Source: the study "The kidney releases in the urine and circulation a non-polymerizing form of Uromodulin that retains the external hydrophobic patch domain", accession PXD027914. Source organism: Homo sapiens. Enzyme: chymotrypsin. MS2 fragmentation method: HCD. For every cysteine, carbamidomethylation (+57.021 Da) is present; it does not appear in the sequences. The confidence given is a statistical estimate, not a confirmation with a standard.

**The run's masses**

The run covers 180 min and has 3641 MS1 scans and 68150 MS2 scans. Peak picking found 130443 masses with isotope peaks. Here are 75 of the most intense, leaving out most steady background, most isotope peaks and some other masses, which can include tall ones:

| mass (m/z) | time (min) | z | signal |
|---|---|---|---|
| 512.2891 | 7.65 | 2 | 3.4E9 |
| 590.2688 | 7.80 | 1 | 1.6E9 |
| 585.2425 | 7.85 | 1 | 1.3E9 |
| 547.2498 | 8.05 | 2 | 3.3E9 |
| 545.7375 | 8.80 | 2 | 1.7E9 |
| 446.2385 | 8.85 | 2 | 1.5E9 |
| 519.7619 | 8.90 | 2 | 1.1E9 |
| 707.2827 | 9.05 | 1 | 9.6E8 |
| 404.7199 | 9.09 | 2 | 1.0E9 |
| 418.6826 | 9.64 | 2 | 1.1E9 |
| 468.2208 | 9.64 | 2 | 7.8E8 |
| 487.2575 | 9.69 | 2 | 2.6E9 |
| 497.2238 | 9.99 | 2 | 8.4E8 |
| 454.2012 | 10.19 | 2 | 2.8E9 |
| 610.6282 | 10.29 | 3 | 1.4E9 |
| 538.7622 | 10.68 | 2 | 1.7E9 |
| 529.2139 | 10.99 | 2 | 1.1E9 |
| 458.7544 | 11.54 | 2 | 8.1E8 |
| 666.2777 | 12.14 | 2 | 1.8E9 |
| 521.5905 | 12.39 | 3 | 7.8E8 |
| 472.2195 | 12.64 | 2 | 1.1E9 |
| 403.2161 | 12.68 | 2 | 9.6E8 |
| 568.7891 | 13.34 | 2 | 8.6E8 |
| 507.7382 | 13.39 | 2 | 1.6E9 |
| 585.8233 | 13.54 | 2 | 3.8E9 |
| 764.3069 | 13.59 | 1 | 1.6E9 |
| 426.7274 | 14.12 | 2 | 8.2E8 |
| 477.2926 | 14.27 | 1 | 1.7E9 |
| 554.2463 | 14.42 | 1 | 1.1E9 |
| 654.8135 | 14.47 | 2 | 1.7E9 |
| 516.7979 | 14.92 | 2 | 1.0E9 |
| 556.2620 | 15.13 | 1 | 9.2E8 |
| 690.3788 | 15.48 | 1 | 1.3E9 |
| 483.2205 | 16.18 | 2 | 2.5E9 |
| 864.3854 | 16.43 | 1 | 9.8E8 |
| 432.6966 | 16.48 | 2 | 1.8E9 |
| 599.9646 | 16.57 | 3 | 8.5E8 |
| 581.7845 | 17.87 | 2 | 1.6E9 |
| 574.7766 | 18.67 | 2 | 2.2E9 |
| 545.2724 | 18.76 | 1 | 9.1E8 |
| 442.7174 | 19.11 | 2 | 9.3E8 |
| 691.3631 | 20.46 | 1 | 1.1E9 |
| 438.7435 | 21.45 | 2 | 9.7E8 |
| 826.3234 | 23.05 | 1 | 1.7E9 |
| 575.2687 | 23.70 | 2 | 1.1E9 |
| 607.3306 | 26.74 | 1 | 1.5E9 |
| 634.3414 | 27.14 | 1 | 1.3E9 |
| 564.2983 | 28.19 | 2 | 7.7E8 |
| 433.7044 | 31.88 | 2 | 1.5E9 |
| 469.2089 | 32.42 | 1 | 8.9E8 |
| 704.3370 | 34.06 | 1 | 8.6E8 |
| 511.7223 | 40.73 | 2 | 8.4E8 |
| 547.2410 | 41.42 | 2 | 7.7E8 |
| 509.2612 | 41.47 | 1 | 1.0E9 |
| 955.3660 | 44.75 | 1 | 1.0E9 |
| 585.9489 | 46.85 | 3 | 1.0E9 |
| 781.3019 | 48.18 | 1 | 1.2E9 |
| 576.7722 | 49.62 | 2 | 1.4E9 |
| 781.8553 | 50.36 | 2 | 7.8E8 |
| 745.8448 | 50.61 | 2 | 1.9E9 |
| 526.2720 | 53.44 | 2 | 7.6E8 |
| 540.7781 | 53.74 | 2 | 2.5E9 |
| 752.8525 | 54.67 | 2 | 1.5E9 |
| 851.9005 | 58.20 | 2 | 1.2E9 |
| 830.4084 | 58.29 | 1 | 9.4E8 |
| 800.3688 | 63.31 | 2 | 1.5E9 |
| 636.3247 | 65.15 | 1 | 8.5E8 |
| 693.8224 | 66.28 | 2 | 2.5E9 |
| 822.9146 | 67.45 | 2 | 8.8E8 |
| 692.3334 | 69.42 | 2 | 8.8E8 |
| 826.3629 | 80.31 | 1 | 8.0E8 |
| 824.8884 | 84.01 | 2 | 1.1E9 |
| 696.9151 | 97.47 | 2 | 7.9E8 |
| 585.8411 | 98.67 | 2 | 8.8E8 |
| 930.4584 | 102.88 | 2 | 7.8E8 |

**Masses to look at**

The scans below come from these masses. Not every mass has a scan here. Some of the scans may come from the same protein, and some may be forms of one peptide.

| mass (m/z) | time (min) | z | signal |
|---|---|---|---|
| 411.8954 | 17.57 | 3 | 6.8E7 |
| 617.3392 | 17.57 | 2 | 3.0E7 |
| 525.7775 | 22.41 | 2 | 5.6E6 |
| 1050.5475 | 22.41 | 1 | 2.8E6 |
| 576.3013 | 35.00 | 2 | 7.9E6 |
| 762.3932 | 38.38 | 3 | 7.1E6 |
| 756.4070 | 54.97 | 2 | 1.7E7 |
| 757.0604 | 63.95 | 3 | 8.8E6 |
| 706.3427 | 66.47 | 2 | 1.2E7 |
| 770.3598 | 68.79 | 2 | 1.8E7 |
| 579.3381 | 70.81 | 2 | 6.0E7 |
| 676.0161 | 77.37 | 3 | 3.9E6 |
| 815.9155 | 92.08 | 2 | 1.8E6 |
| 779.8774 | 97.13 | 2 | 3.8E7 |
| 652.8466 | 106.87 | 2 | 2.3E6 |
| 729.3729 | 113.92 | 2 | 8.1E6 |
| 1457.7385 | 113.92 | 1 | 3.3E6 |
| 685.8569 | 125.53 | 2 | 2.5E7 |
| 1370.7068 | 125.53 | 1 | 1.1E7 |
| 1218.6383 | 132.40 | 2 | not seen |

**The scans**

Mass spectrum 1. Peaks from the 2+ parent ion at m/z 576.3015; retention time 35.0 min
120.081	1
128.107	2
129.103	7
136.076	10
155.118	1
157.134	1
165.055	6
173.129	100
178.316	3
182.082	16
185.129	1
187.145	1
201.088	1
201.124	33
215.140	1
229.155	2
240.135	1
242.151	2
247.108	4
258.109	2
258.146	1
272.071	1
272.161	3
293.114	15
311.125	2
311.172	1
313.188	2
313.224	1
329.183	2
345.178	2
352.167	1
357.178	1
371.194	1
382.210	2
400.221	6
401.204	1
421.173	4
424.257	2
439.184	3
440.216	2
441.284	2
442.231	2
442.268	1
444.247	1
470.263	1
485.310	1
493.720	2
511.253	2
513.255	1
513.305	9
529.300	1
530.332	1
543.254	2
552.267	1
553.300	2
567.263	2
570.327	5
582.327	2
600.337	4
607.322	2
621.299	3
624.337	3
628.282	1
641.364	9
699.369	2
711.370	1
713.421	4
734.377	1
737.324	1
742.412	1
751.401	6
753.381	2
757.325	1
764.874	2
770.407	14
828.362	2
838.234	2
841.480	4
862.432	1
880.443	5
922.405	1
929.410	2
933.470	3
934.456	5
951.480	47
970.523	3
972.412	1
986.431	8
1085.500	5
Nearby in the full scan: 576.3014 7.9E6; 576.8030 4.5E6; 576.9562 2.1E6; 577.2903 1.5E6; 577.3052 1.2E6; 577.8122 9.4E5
Assigned peaks: y1 (182.082); y2 (311.125); y3 (439.184); y4 (552.267); y6 (751.401); y7 (880.443); y8 (951.480); b2 (201.124); b3 (272.161); b4 (401.204); b5 (529.300); b6 (600.337); b7 (713.421); b8 (841.480); b9 (970.523); y2-H2O (293.114); y3-H2O (421.173); y6-NH3 (734.377); y7-H2O (862.432); y8-H2O (933.470); y8-NH3 (934.456); b6-H2O (582.327); a2 (173.129); int AL-CO (157.134); int AL (185.129); int AE (201.088); int EK-H2O (240.135); int LQ (242.151); int QE (258.109); int EK (258.146); int AEK-H2O (311.172); int ALQ (313.188); int KAL (313.224); int AEK (329.183); int LQE (371.194); int AEKA (400.221); int KALQ (441.284); int ALQE (442.231); int EKAL (442.268); immonium Y (136.076)
Likeliest peptide: TVAEKALQEY [high, 99%]
Protein: Clusterin (CLU, P10909)

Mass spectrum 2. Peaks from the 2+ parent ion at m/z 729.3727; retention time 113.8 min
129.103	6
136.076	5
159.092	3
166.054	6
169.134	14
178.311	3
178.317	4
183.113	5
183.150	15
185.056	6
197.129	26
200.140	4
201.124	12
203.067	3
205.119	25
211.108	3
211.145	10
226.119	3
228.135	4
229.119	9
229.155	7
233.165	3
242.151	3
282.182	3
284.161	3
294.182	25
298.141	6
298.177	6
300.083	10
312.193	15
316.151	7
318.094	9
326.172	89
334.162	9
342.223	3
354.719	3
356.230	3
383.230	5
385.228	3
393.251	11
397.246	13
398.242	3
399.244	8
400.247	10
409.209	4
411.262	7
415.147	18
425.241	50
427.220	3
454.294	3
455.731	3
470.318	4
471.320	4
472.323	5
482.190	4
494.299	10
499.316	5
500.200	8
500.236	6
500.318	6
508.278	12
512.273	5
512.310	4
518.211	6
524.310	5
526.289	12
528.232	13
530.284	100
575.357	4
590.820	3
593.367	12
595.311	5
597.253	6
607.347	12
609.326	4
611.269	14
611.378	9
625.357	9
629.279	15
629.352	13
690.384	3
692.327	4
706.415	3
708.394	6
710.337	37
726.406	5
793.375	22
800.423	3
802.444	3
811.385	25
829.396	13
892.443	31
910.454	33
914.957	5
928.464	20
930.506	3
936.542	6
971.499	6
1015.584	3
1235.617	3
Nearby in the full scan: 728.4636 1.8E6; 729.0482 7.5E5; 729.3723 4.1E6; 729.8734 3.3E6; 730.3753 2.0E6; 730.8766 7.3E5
Assigned peaks: y2 (205.119); y3 (334.162); y5 (530.284); y6 (629.352); b2 (203.067); b3 (318.094); b4 (415.147); b5 (528.232); b6 (629.279); b8 (829.396); b9 (928.464); y3-H2O (316.151); y5-H2O (512.273); b2-H2O (185.056); b3-H2O (300.083); b6-H2O (611.269); b7-H2O (710.337); b8-H2O (811.385); b9-H2O (910.454); b12-H2O (1235.617); a5 (500.236); int PIT-H2O (294.182); int TVP (298.177); int PIT (312.193); int DPI (326.172); int VTVP (397.246); int PITV (411.262); int VPVE (425.241); int DPIT (427.220); int PITVT (512.310); int PITVTV (611.378)
Likeliest peptide: DSDPITVTVPVEVS [high, 99%]
Protein: Clusterin (CLU, P10909)

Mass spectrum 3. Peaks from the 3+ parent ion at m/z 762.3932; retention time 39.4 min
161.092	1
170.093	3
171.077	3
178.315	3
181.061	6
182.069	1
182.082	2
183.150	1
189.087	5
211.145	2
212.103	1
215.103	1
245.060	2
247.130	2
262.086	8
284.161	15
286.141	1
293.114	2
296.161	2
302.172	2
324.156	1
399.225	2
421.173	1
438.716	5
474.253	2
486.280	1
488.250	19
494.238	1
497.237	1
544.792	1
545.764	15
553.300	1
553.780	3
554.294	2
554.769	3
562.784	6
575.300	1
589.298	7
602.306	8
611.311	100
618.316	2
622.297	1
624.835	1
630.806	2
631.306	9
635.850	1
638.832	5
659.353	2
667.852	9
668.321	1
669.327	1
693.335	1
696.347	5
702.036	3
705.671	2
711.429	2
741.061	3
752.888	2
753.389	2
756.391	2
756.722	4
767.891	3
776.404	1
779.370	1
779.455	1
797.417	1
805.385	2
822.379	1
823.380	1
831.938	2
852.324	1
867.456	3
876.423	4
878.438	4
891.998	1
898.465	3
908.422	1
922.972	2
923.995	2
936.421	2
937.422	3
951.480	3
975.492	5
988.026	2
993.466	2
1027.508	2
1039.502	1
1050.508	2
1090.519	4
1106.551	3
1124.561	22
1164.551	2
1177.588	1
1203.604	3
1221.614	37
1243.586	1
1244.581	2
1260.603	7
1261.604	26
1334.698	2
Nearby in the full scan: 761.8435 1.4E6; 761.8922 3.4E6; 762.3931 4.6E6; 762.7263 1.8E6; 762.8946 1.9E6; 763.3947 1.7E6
Compared with scan 1, the neutral mass is about 1133.57 Da heavier. Shared peaks include that scan's y1 and y8. Shifted by that mass: scan 1's b2 to 1334.698 (b11 here).
Assigned peaks: y1 (182.082); y8 (951.480); b4 (486.280); b6 (711.429); b10^2 (618.316); b11 (1334.698); b11^2 (667.852); b13^2 (767.891); b14^2 (831.938); b15^2 (867.456); b16^2 (923.995); b17^2 (988.026); y2-H2O (293.114); y3-H2O (421.173); y13-NH3^2 (779.370); prec-CH4SO^3 (741.061); prec-H2O^3 (756.391); prec-NH3^3 (756.722)
Likeliest peptide: SRKNPKFM[+15.9949]ETVAEKALQEY [fairly high, 90%]
Protein: Clusterin (CLU, P10909)

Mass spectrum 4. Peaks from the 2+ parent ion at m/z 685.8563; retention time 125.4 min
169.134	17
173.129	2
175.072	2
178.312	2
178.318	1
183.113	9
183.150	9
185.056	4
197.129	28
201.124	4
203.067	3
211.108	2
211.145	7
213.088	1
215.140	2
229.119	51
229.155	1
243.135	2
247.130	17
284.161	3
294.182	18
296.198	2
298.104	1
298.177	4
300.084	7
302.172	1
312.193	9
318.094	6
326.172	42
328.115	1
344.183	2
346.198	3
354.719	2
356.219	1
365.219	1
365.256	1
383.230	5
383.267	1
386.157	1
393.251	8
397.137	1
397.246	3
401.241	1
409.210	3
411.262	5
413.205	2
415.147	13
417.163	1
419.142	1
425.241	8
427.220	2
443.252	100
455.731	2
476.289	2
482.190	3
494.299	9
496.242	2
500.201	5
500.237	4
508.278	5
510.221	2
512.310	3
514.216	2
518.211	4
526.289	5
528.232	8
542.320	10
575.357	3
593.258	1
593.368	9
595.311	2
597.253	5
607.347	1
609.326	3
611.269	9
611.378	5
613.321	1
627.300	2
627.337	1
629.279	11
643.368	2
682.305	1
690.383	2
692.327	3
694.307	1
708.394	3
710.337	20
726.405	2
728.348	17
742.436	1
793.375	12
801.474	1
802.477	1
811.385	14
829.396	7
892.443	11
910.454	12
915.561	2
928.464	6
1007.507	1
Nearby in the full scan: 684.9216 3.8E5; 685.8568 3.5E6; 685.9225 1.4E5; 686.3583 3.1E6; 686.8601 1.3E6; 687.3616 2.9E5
Compared with scan 2, this peptide measures about 87.03 Da lighter. Recurring here: that scan's b2, b3, b4, b5, b6, b8 and b9. Shifted by that mass: that scan's y3 to 247.130 (y2 here), y5 to 443.252 (y4 here), y6 to 542.320 (y5 here).
Assigned peaks: y2 (247.130); y3 (346.198); y4 (443.252); y5 (542.320); y6 (643.368); y7 (742.436); b2 (203.067); b3 (318.094); b4 (415.147); b5 (528.232); b6 (629.279); b7 (728.348); b8 (829.396); b9 (928.464); y2-H2O (229.119); y4-H2O (425.241); b2-H2O (185.056); b3-H2O (300.084); b4-H2O (397.137); b5-H2O (510.221); b6-H2O (611.269); b7-H2O (710.337); b8-H2O (811.385); b9-H2O (910.454); b10-H2O (1007.507); a2 (175.072); a5 (500.237); int VP-CO (169.134); int TV-CO (173.129); int TV-H2O (183.113); int PI-CO (183.150); int VP (197.129); int TV (201.124); int PI (211.145); int DP (213.088); int IT (215.140); int TVT-H2O (284.161); int PIT-H2O (294.182); int VPV (296.198); int TVP (298.177); int TVT (302.172); int PIT (312.193); int DPI (326.172); int VTVP (397.246); int TVTV (401.241); int PITV (411.262); int SDPI (413.205); int DPIT (427.220); int PITVT (512.310); int PITVTV (611.378)
Likeliest peptide: DSDPITVTVPVEV [high, 99%]
Protein: Clusterin (CLU, P10909)

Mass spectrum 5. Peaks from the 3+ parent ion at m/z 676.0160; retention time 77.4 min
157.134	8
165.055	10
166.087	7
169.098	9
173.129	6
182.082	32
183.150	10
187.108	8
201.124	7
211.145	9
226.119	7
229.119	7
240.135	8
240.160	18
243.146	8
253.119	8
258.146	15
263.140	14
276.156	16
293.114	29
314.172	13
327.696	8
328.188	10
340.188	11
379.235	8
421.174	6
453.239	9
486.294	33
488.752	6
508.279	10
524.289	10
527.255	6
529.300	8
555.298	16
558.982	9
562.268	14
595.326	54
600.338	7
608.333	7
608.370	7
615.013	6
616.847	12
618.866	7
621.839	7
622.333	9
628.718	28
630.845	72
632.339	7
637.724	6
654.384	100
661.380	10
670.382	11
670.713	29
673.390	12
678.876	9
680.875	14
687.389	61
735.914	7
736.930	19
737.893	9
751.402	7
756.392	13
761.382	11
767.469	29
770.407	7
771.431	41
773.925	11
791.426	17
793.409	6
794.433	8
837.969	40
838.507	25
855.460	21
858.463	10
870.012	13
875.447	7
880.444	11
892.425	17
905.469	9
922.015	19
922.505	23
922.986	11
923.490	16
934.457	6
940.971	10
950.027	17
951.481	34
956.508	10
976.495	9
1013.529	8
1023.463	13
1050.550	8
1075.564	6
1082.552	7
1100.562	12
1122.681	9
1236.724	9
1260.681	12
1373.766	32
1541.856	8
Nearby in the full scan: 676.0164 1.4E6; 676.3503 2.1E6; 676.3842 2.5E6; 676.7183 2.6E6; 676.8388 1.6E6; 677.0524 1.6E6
Relative to scan 1, this peptide measures about 874.44 Da heavier. Recurring here: scan 1's y1, y6, y7 and y8. Shifted by that mass: that scan's b2 to 1075.564 (b9 here).
Assigned peaks: y1 (182.082); y6 (751.402); y7 (880.444); y8 (951.481); y9 (1050.550); b2 (243.146); b7 (875.447); b8 (976.495); b8^2 (488.752); b9 (1075.564); b13^2 (737.893); b14^2 (794.433); b15^2 (858.463); b16^2 (922.986); y2-H2O (293.114); y3-H2O (421.174); y8-NH3 (934.457); b2-NH3 (226.119); prec^2 (1013.529); b16^2 13C (923.490)
Likeliest peptide: KNPKFMETVAEKALQEY [fairly high, 90%]
Protein: Clusterin (CLU, P10909)

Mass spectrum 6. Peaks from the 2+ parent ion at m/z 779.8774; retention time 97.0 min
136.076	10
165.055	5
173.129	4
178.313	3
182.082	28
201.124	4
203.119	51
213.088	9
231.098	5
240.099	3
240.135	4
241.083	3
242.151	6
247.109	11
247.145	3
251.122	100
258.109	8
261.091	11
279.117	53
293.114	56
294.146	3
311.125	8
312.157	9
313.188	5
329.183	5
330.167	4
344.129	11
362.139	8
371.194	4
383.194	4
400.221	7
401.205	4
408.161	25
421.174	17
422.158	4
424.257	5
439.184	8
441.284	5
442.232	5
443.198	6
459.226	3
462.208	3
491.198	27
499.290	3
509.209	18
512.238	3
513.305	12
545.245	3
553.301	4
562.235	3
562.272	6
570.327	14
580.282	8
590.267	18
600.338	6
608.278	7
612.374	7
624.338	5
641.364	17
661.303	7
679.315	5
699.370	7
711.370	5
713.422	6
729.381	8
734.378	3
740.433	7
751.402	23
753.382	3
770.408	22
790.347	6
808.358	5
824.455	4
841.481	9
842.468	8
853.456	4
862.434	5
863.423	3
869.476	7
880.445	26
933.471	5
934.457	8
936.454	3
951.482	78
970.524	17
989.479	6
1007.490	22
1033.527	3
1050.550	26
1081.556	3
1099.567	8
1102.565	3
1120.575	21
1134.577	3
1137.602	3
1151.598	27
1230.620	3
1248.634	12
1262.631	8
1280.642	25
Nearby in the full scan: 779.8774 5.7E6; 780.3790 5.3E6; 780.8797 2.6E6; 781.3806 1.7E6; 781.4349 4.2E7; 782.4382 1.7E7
Compared with scan 1, the neutral mass is about 407.15 Da heavier. The peaks in common include that scan's y1, y2, y3, y6, y7 and y8. Moved by the same mass: that scan's b2 to 608.278 (b5 here), b3 to 679.315 (b6 here), b4 to 808.358 (b7 here), b5 to 936.454 (b8 here), b6 to 1007.490 (b9 here).
Assigned peaks: y1 (182.082); y2 (311.125); y3 (439.184); y6 (751.402); y7 (880.445); y8 (951.482); y9 (1050.550); y10 (1151.598); y11 (1280.642); b2 (279.117); b3 (408.161); b4 (509.209); b5 (608.278); b6 (679.315); b7 (808.358); b8 (936.454); b9 (1007.490); b10 (1120.575); b11 (1248.634); y2-H2O (293.114); y3-H2O (421.174); y3-NH3 (422.158); y6-NH3 (734.378); y7-H2O (862.434); y7-NH3 (863.423); y8-H2O (933.471); y8-NH3 (934.457); y9-NH3 (1033.527); y10-NH3 (1134.577); y11-H2O (1262.631); b4-H2O (491.198); b5-H2O (590.267); b6-H2O (661.303); b7-H2O (790.347); b9-H2O (989.479); b10-H2O (1102.565); b11-H2O (1230.620); a2 (251.122); a5 (580.282); int TV-CO (173.129); int TV (201.124); int ET-H2O (213.088); int ET (231.098); int QE-H2O (240.099); int LQ (242.151); int QE (258.109); int ME (261.091); int ETV-H2O (312.157); int ALQ (313.188); int AEK (329.183); int ETV (330.167); int MET-H2O (344.129); int MET (362.139); int LQE (371.194); int AEKA (400.221); int ETVA (401.205); int KALQ (441.284); int ALQE (442.232); immonium Y (136.076)
Likeliest peptide: FMETVAEKALQEY [high, 99%]
Protein: Clusterin (CLU, P10909)

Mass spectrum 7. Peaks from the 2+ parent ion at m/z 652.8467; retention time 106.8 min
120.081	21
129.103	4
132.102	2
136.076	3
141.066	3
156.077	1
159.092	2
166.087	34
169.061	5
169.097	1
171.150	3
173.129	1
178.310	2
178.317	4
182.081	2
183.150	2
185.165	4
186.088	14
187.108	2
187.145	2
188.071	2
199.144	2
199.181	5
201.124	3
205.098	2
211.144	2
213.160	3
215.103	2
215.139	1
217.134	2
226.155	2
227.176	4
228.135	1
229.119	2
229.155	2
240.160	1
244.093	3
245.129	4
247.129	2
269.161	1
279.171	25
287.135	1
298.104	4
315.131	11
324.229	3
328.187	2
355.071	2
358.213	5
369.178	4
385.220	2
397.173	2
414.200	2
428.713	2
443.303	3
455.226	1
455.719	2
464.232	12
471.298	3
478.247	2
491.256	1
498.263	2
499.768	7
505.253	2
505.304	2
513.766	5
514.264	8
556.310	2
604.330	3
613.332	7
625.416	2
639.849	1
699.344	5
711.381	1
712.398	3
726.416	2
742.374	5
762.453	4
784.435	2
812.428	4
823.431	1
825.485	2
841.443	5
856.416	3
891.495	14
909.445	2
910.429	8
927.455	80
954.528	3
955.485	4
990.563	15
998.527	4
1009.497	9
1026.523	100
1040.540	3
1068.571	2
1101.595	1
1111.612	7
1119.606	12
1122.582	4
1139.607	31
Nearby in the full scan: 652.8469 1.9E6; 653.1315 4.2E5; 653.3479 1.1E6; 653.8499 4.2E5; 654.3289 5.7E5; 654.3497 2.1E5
Assigned peaks: y1 (166.087); y2 (279.171); y6 (762.453); y7 (891.495); y8 (990.563); y9 (1119.606); b2 (186.088); b3 (315.131); b4 (414.200); b6 (699.344); b7 (812.428); b8 (927.455); b8^2 (464.232); b9 (1026.523); b9^2 (513.766); b10 (1139.607); y9-H2O (1101.595); b2-NH3 (169.061); b3-NH3 (298.104); b4-NH3 (397.173); b8-H2O (909.445); b8-NH3 (910.429); b8-H2O^2 (455.226); b8-NH3^2 (455.719); b9-NH3 (1009.497); b9-NH3^2 (505.253); b10-NH3 (1122.582); a3 (287.135); a7 (784.435); a9 (998.527); a10 (1111.612); int VL-CO (185.165); int DV-CO (187.108); int EV-CO (201.124); int VL (213.160); int DV (215.103); int EV (229.119); int NE (244.093); int LDV (328.187); int VER (385.220); int EVER (514.264); immonium F (120.081)
Likeliest peptide: ANEVERLDVLF [high, 99%]
Protein: Dehydrogenase/reductase SDR family member 6 (BDH2, Q9BUT1)

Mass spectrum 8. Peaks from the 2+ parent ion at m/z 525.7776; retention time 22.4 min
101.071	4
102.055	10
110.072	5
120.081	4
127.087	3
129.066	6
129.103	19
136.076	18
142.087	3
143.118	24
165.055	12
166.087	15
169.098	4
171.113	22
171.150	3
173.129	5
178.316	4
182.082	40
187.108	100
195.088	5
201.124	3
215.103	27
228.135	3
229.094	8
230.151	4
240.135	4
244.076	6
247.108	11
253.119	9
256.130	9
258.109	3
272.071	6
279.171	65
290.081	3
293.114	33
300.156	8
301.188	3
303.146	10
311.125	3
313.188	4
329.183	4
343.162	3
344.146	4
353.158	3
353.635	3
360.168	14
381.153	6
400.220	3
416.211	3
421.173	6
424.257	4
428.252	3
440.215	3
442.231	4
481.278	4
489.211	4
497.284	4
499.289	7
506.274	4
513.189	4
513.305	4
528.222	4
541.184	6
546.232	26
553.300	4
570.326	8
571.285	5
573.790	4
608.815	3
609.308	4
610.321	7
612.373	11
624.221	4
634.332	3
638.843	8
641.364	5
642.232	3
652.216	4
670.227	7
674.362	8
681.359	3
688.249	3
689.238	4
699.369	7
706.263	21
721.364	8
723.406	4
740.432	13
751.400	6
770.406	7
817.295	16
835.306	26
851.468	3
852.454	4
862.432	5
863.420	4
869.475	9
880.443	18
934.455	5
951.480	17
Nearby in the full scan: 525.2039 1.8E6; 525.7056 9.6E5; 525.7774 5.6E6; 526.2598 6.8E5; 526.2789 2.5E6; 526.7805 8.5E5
Relative to scan 1, this peptide measures about 101.05 Da lighter. Recurring here: that scan's y1, y2, y6, y7 and y8. Moved by the same mass: that scan's b3 to 171.113 (b2 here), b4 to 300.156 (b3 here), b5 to 428.252 (b4 here), b6 to 499.289 (b5 here), b7 to 612.373 (b6 here).
Assigned peaks: y1 (182.082); y2 (311.125); y6 (751.400); y7 (880.443); y8 (951.480); b2 (171.113); b3 (300.156); b4 (428.252); b5 (499.289); b6 (612.373); b7 (740.432); b8 (869.475); y2-H2O (293.114); y3-H2O (421.173); y7-H2O (862.432); y7-NH3 (863.420); y8-NH3 (934.455); b5-H2O (481.278); b7-NH3 (723.406); b8-H2O (851.468); b8-NH3 (852.454); a2 (143.118); int ALQ (313.188); int AEK (329.183); int AEKA (400.220); int ALQE (442.231); immonium Q (101.071); immonium E (102.055); immonium Y (136.076)
Likeliest peptide: VAEKALQEY [high, 99%]
Protein: Clusterin (CLU, P10909)

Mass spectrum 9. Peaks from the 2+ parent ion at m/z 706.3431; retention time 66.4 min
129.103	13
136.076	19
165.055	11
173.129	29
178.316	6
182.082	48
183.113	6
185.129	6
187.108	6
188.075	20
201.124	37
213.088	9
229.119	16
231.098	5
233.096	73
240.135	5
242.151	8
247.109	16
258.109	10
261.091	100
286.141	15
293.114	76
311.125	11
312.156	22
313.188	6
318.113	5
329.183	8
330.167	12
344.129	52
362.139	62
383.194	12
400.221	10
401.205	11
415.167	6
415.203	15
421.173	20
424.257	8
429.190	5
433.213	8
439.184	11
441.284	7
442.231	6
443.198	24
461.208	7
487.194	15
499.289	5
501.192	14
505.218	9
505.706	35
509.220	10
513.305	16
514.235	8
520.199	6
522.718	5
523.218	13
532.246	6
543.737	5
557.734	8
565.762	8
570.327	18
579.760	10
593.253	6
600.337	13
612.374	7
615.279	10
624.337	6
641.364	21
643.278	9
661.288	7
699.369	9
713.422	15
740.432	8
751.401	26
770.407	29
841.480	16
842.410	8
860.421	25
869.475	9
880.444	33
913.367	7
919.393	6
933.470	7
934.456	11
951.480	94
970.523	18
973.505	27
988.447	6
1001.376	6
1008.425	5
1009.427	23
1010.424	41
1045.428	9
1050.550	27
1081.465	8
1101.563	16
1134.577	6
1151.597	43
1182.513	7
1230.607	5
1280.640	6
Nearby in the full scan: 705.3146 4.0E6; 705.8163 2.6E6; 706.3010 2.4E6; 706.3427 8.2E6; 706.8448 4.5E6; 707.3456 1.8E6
Against scan 6, the neutral mass is about 147.07 Da lighter. Shared peaks include that scan's y2, y3, y6, y7, y8, y9, y10 and y11. Shifted by that mass: scan 6's b3 to 261.091 (b2 here), b4 to 362.139 (b3 here), b5 to 461.208 (b4 here), b6 to 532.246 (b5 here), b7 to 661.288 (b6 here).
Assigned peaks: y1 (182.082); y2 (311.125); y3 (439.184); y6 (751.401); y7 (880.444); y8 (951.480); y9 (1050.550); y10 (1151.597); y11 (1280.640); b2 (261.091); b3 (362.139); b4 (461.208); b5 (532.246); b6 (661.288); b8 (860.421); b9 (973.505); b10 (1101.563); b11 (1230.607); y2-H2O (293.114); y3-H2O (421.173); y8-H2O (933.470); y8-NH3 (934.456); y10-NH3 (1134.577); b3-H2O (344.129); b4-H2O (443.198); b5-H2O (514.235); b6-H2O (643.278); b8-H2O (842.410); a2 (233.096); a4 (433.213); int TV-CO (173.129); int TV-H2O (183.113); int AL (185.129); int TV (201.124); int ET-H2O (213.088); int ET (231.098); int LQ (242.151); int QE (258.109); int ETV-H2O (312.156); int ALQ (313.188); int AEK (329.183); int ETV (330.167); int AEKA (400.221); int ETVA (401.205); int KALQ (441.284); int ALQE (442.231); immonium Y (136.076)
Likeliest peptide: METVAEKALQEY [high, 99%]
Protein: Clusterin (CLU, P10909)

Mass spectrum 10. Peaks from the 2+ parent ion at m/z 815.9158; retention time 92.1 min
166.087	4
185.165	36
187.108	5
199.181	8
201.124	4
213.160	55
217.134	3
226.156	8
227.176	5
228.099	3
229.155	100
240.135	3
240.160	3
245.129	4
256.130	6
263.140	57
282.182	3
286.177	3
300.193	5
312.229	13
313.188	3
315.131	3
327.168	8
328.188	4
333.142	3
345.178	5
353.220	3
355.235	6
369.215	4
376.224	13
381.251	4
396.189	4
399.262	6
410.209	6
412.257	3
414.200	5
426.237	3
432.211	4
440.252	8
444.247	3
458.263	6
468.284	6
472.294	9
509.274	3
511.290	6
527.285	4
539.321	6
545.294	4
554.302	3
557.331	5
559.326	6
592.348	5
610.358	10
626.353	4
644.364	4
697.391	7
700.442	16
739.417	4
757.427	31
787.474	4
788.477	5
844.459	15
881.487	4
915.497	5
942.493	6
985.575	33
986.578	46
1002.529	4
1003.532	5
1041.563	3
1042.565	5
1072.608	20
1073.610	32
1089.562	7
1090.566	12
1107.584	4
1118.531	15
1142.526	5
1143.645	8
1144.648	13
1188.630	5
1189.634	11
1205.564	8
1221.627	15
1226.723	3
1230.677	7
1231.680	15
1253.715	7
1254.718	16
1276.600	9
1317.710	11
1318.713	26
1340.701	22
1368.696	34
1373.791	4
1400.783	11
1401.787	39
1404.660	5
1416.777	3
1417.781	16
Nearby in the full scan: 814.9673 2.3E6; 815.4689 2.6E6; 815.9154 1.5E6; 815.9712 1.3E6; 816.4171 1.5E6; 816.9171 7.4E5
Assigned peaks: y1 (166.087); y2 (263.140); y3 (410.209); y9 (1118.531); y10 (1205.564); y11 (1276.600); y12 (1404.660); b2 (227.176); b3 (355.235); b6 (610.358); b8 (881.487); b10 (1107.584); b11 (1221.627); b12 (1368.696); y2-H2O (245.129); b6-H2O (592.348); b10-NH3 (1090.566); b10-H2O^2 (545.294); a2 (199.181); a12 (1340.701); int ASP (256.130); int IQA (313.188)
Likeliest peptide: LIQASPRDPENFPF [high, 99%]
Protein: Ras-related protein Rab-7a (RAB7A, P51149)

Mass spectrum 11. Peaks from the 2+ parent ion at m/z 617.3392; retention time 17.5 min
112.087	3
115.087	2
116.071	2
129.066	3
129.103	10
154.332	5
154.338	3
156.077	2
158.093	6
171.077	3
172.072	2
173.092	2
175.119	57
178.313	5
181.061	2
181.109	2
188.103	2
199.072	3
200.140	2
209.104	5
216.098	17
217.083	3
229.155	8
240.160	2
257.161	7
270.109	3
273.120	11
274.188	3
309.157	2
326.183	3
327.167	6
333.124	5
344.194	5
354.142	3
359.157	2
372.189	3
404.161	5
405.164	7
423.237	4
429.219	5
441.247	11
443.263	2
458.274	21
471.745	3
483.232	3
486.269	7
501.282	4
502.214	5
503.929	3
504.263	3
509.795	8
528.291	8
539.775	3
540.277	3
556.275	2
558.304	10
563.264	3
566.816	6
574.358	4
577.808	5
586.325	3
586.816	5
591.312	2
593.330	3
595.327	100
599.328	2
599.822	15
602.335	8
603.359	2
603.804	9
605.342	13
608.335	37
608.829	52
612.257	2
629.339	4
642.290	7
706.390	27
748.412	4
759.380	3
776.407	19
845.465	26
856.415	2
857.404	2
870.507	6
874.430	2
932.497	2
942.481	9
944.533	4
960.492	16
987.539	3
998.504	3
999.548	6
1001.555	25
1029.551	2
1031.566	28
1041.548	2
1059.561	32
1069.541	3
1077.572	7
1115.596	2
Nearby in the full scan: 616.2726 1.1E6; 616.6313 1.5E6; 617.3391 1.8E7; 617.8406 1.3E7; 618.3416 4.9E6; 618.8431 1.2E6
Assigned peaks: y1 (175.119); y2 (274.188); y4 (458.274); y5 (605.342); y6 (706.390); y9^2 (509.795); y10^2 (566.816); b2 (216.098); b3 (273.120); b4 (372.189); b5 (528.291); b6 (629.339); b7 (776.407); b9 (960.492); b10 (1059.561); y1-NH3 (158.093); y2-NH3 (257.161); y3-NH3 (344.194); y4-NH3 (441.247); y7-NH3 (845.465); y7-NH3^2 (423.237); y8-NH3 (944.533); y9-NH3 (1001.555); y9-NH3^2 (501.282); y10-NH3 (1115.596); y10-NH3^2 (558.304); b2-NH3 (199.072); b7-NH3 (759.380); b9-H2O (942.481); b9-H2O^2 (471.745); b10-H2O (1041.548); a2 (188.103); a7 (748.412); a9 (932.497); a10 (1031.566); prec-H2O^2 (608.335); prec-NH3^2 (608.829); int NG (172.072); immonium R-NH3 (112.087)
Likeliest peptide: TNGVRTFPSVR [high, 99%]

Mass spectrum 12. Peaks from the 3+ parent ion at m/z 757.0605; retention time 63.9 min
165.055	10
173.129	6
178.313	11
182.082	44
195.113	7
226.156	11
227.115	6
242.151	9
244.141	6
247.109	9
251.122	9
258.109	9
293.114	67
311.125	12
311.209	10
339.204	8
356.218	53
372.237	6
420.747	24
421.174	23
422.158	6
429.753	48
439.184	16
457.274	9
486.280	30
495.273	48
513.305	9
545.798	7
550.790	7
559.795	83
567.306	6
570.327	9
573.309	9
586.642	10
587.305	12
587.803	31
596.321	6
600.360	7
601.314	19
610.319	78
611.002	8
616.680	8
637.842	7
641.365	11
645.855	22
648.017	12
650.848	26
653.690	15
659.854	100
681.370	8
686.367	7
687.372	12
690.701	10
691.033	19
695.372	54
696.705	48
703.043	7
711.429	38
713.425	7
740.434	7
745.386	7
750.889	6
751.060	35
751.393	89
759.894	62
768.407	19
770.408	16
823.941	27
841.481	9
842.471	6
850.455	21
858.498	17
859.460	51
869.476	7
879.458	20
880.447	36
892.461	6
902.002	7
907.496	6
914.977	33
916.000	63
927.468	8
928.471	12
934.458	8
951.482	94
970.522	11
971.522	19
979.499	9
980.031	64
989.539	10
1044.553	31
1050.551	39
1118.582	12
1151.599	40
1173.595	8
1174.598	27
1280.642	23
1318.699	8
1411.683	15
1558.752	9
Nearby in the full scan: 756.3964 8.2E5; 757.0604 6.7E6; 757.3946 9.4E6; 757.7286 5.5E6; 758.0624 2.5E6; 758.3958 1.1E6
Relative to scan 3, this peptide measures about 16.00 Da lighter. The peaks in common include scan 3's b4, b6, y1 and y8. Moved by the same mass, divided by the ion's charge: scan 3's b10^2 to 610.319, b11 to 1318.699, b11^2 to 659.854, b13^2 to 759.894, b14^2 to 823.941.
Assigned peaks: y1 (182.082); y2 (311.125); y3 (439.184); y7 (880.447); y8 (951.482); y9 (1050.551); y10 (1151.599); y11 (1280.642); y12 (1411.683); y13 (1558.752); y15^2 (892.461); b2 (244.141); b3 (372.237); b4 (486.280); b6 (711.429); b6^2 (356.218); b7 (858.498); b7^2 (429.753); b8 (989.539); b8^2 (495.273); b9 (1118.582); b9^2 (559.795); b10^2 (610.319); b11 (1318.699); b11^2 (659.854); b12^2 (695.372); b13^2 (759.894); b14^2 (823.941); b15^2 (859.460); b16^2 (916.000); b17^2 (980.031); b18^2 (1044.553); y2-H2O (293.114); y3-H2O (421.174); y3-NH3 (422.158); y8-NH3 (934.458); b2-NH3 (227.115); b7-H2O^2 (420.747); b8-H2O (971.522); b9-H2O^2 (550.790); b10-H2O^2 (601.314); b11-H2O^2 (650.848); b12-H2O^2 (686.367); b13-H2O^2 (750.889); b15-H2O^2 (850.455); b16-NH3^2 (907.496); prec-H2O^3 (751.060); int PK (226.156); int LQ (242.151); int QE (258.109); prec-H2O^3 13C (751.393)
Likeliest peptide: SRKNPKFMETVAEKALQEY [high, 99%]
Protein: Clusterin (CLU, P10909)

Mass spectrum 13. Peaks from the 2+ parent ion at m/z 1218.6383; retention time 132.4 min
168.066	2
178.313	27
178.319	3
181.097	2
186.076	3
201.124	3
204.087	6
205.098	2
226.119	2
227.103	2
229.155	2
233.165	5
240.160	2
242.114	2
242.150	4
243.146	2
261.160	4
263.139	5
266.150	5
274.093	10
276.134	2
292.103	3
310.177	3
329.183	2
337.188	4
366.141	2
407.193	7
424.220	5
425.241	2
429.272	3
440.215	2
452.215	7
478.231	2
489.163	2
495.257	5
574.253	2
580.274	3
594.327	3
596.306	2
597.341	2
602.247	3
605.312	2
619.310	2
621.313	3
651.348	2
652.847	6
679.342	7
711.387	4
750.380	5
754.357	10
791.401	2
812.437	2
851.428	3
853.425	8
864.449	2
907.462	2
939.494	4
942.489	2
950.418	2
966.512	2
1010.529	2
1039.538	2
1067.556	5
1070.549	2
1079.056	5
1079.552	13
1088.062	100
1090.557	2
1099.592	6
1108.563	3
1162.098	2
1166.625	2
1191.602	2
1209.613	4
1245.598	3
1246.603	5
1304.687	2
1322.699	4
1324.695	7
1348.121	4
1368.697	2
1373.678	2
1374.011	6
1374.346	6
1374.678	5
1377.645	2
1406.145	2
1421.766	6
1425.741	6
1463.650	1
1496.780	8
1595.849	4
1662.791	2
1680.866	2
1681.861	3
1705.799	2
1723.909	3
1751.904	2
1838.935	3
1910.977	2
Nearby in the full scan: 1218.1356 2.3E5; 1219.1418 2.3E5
Assigned peaks: y2 (310.177); y3 (424.220); y4 (495.257); y5 (594.327); y6 (754.357); y7 (853.425); y8 (966.512); y9 (1067.556); y10 (1166.625); y12 (1324.695); y13 (1425.741); y14 (1496.780); y15 (1595.849); y16 (1723.909); y17 (1838.935); y20^2 (1039.538); y21^2 (1088.062); b2 (261.160); b6 (597.341); b9 (939.494); b10 (1010.529); y3-NH3 (407.193); y4-NH3 (478.231); y21-H2O^2 (1079.056); y21-NH3^2 (1079.552); a2 (233.165); int TV (201.124); int NK (243.146); int PPA (266.150); int VATG (329.183); int PPAA (337.188); int PPAAD (452.215); int PPAADQ (580.274)
Likeliest peptide: IFPPAADQVATGTVTIVCVANKY selected as M+1 [high, 99%]

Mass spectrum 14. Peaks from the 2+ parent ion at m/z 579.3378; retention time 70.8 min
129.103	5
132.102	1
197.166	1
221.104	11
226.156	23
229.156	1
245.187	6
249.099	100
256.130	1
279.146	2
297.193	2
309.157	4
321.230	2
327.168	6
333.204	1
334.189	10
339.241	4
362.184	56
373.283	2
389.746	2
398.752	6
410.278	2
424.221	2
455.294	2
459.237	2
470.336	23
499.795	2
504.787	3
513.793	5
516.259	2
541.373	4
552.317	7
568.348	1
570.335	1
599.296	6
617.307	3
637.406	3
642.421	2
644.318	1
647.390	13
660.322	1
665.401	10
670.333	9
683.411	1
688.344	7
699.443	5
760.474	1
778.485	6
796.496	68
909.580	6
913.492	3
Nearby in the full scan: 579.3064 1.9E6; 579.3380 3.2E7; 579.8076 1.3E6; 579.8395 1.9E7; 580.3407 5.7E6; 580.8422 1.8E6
Assigned peaks: none
Likeliest peptide: none found

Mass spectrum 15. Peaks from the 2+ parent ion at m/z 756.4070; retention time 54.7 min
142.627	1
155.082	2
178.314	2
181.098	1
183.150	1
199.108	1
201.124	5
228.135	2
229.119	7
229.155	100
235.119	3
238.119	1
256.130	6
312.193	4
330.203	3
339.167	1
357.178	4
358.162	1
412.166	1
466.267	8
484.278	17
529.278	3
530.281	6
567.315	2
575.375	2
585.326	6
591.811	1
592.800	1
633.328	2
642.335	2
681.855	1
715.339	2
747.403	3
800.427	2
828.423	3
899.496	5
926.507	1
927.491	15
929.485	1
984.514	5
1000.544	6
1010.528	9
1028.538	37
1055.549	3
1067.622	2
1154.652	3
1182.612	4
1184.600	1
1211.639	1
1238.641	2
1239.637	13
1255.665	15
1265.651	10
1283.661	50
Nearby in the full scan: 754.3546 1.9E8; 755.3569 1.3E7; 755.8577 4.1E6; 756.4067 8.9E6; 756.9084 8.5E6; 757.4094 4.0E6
Assigned peaks: y2 (229.155); y5 (484.278); y6 (585.326); y11 (1067.622); y12 (1154.652); b2 (229.119); b3 (358.162); b7 (715.339); b8 (828.423); b9 (927.491); b10 (1028.538); b13 (1283.661); b13^2 (642.335); y5-H2O (466.267); y6-H2O (567.315); b10-H2O (1010.528); b13-H2O (1265.651); b13-H2O^2 (633.328); b14-H2O^2 (681.855); a2 (201.124); a8 (800.427); a9 (899.496); a10 (1000.544); a13 (1255.665); prec-H2O^2 (747.403); int GP (155.082); int TP-H2O (181.098); int TP (199.108); int PTG-H2O (238.119); int PTG (256.130); int TPTG (357.178)
Likeliest peptide: VEESGGRLVTPTGPL [medium, 75%]

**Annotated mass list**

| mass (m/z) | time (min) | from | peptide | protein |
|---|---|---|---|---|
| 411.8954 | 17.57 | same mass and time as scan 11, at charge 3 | TNGVRTFPSVR | - |
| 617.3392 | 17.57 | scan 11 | TNGVRTFPSVR | - |
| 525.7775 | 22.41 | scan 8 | VAEKALQEY | CLU |
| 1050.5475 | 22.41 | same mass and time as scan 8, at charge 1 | VAEKALQEY | CLU |
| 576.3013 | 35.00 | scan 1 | TVAEKALQEY | CLU |
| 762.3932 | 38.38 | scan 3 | SRKNPKFM[+15.9949]ETVAEKALQEY | CLU |
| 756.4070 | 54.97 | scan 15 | VEESGGRLVTPTGPL (uncertain) | - |
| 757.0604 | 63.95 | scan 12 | SRKNPKFMETVAEKALQEY | CLU |
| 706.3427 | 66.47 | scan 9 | METVAEKALQEY | CLU |
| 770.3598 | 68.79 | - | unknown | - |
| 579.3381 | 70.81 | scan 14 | unknown | - |
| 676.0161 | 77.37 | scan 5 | KNPKFMETVAEKALQEY | CLU |
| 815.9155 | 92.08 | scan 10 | LIQASPRDPENFPF | RAB7A |
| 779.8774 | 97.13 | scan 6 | FMETVAEKALQEY | CLU |
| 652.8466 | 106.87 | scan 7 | ANEVERLDVLF | BDH2 |
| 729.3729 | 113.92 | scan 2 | DSDPITVTVPVEVS | CLU |
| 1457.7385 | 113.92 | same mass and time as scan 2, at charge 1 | DSDPITVTVPVEVS | CLU |
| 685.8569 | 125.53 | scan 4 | DSDPITVTVPVEV | CLU |
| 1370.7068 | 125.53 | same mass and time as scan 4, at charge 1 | DSDPITVTVPVEV | CLU |
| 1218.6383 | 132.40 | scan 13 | IFPPAADQVATGTVTIVCVANKY selected as M+1 | - |

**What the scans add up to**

- Scans 1, 2, 3, 4, 5, 6, 8, 9 and 12: 8 peptides of Clusterin (CLU, P10909). These scans cover residues 411-442 of its 449 residues.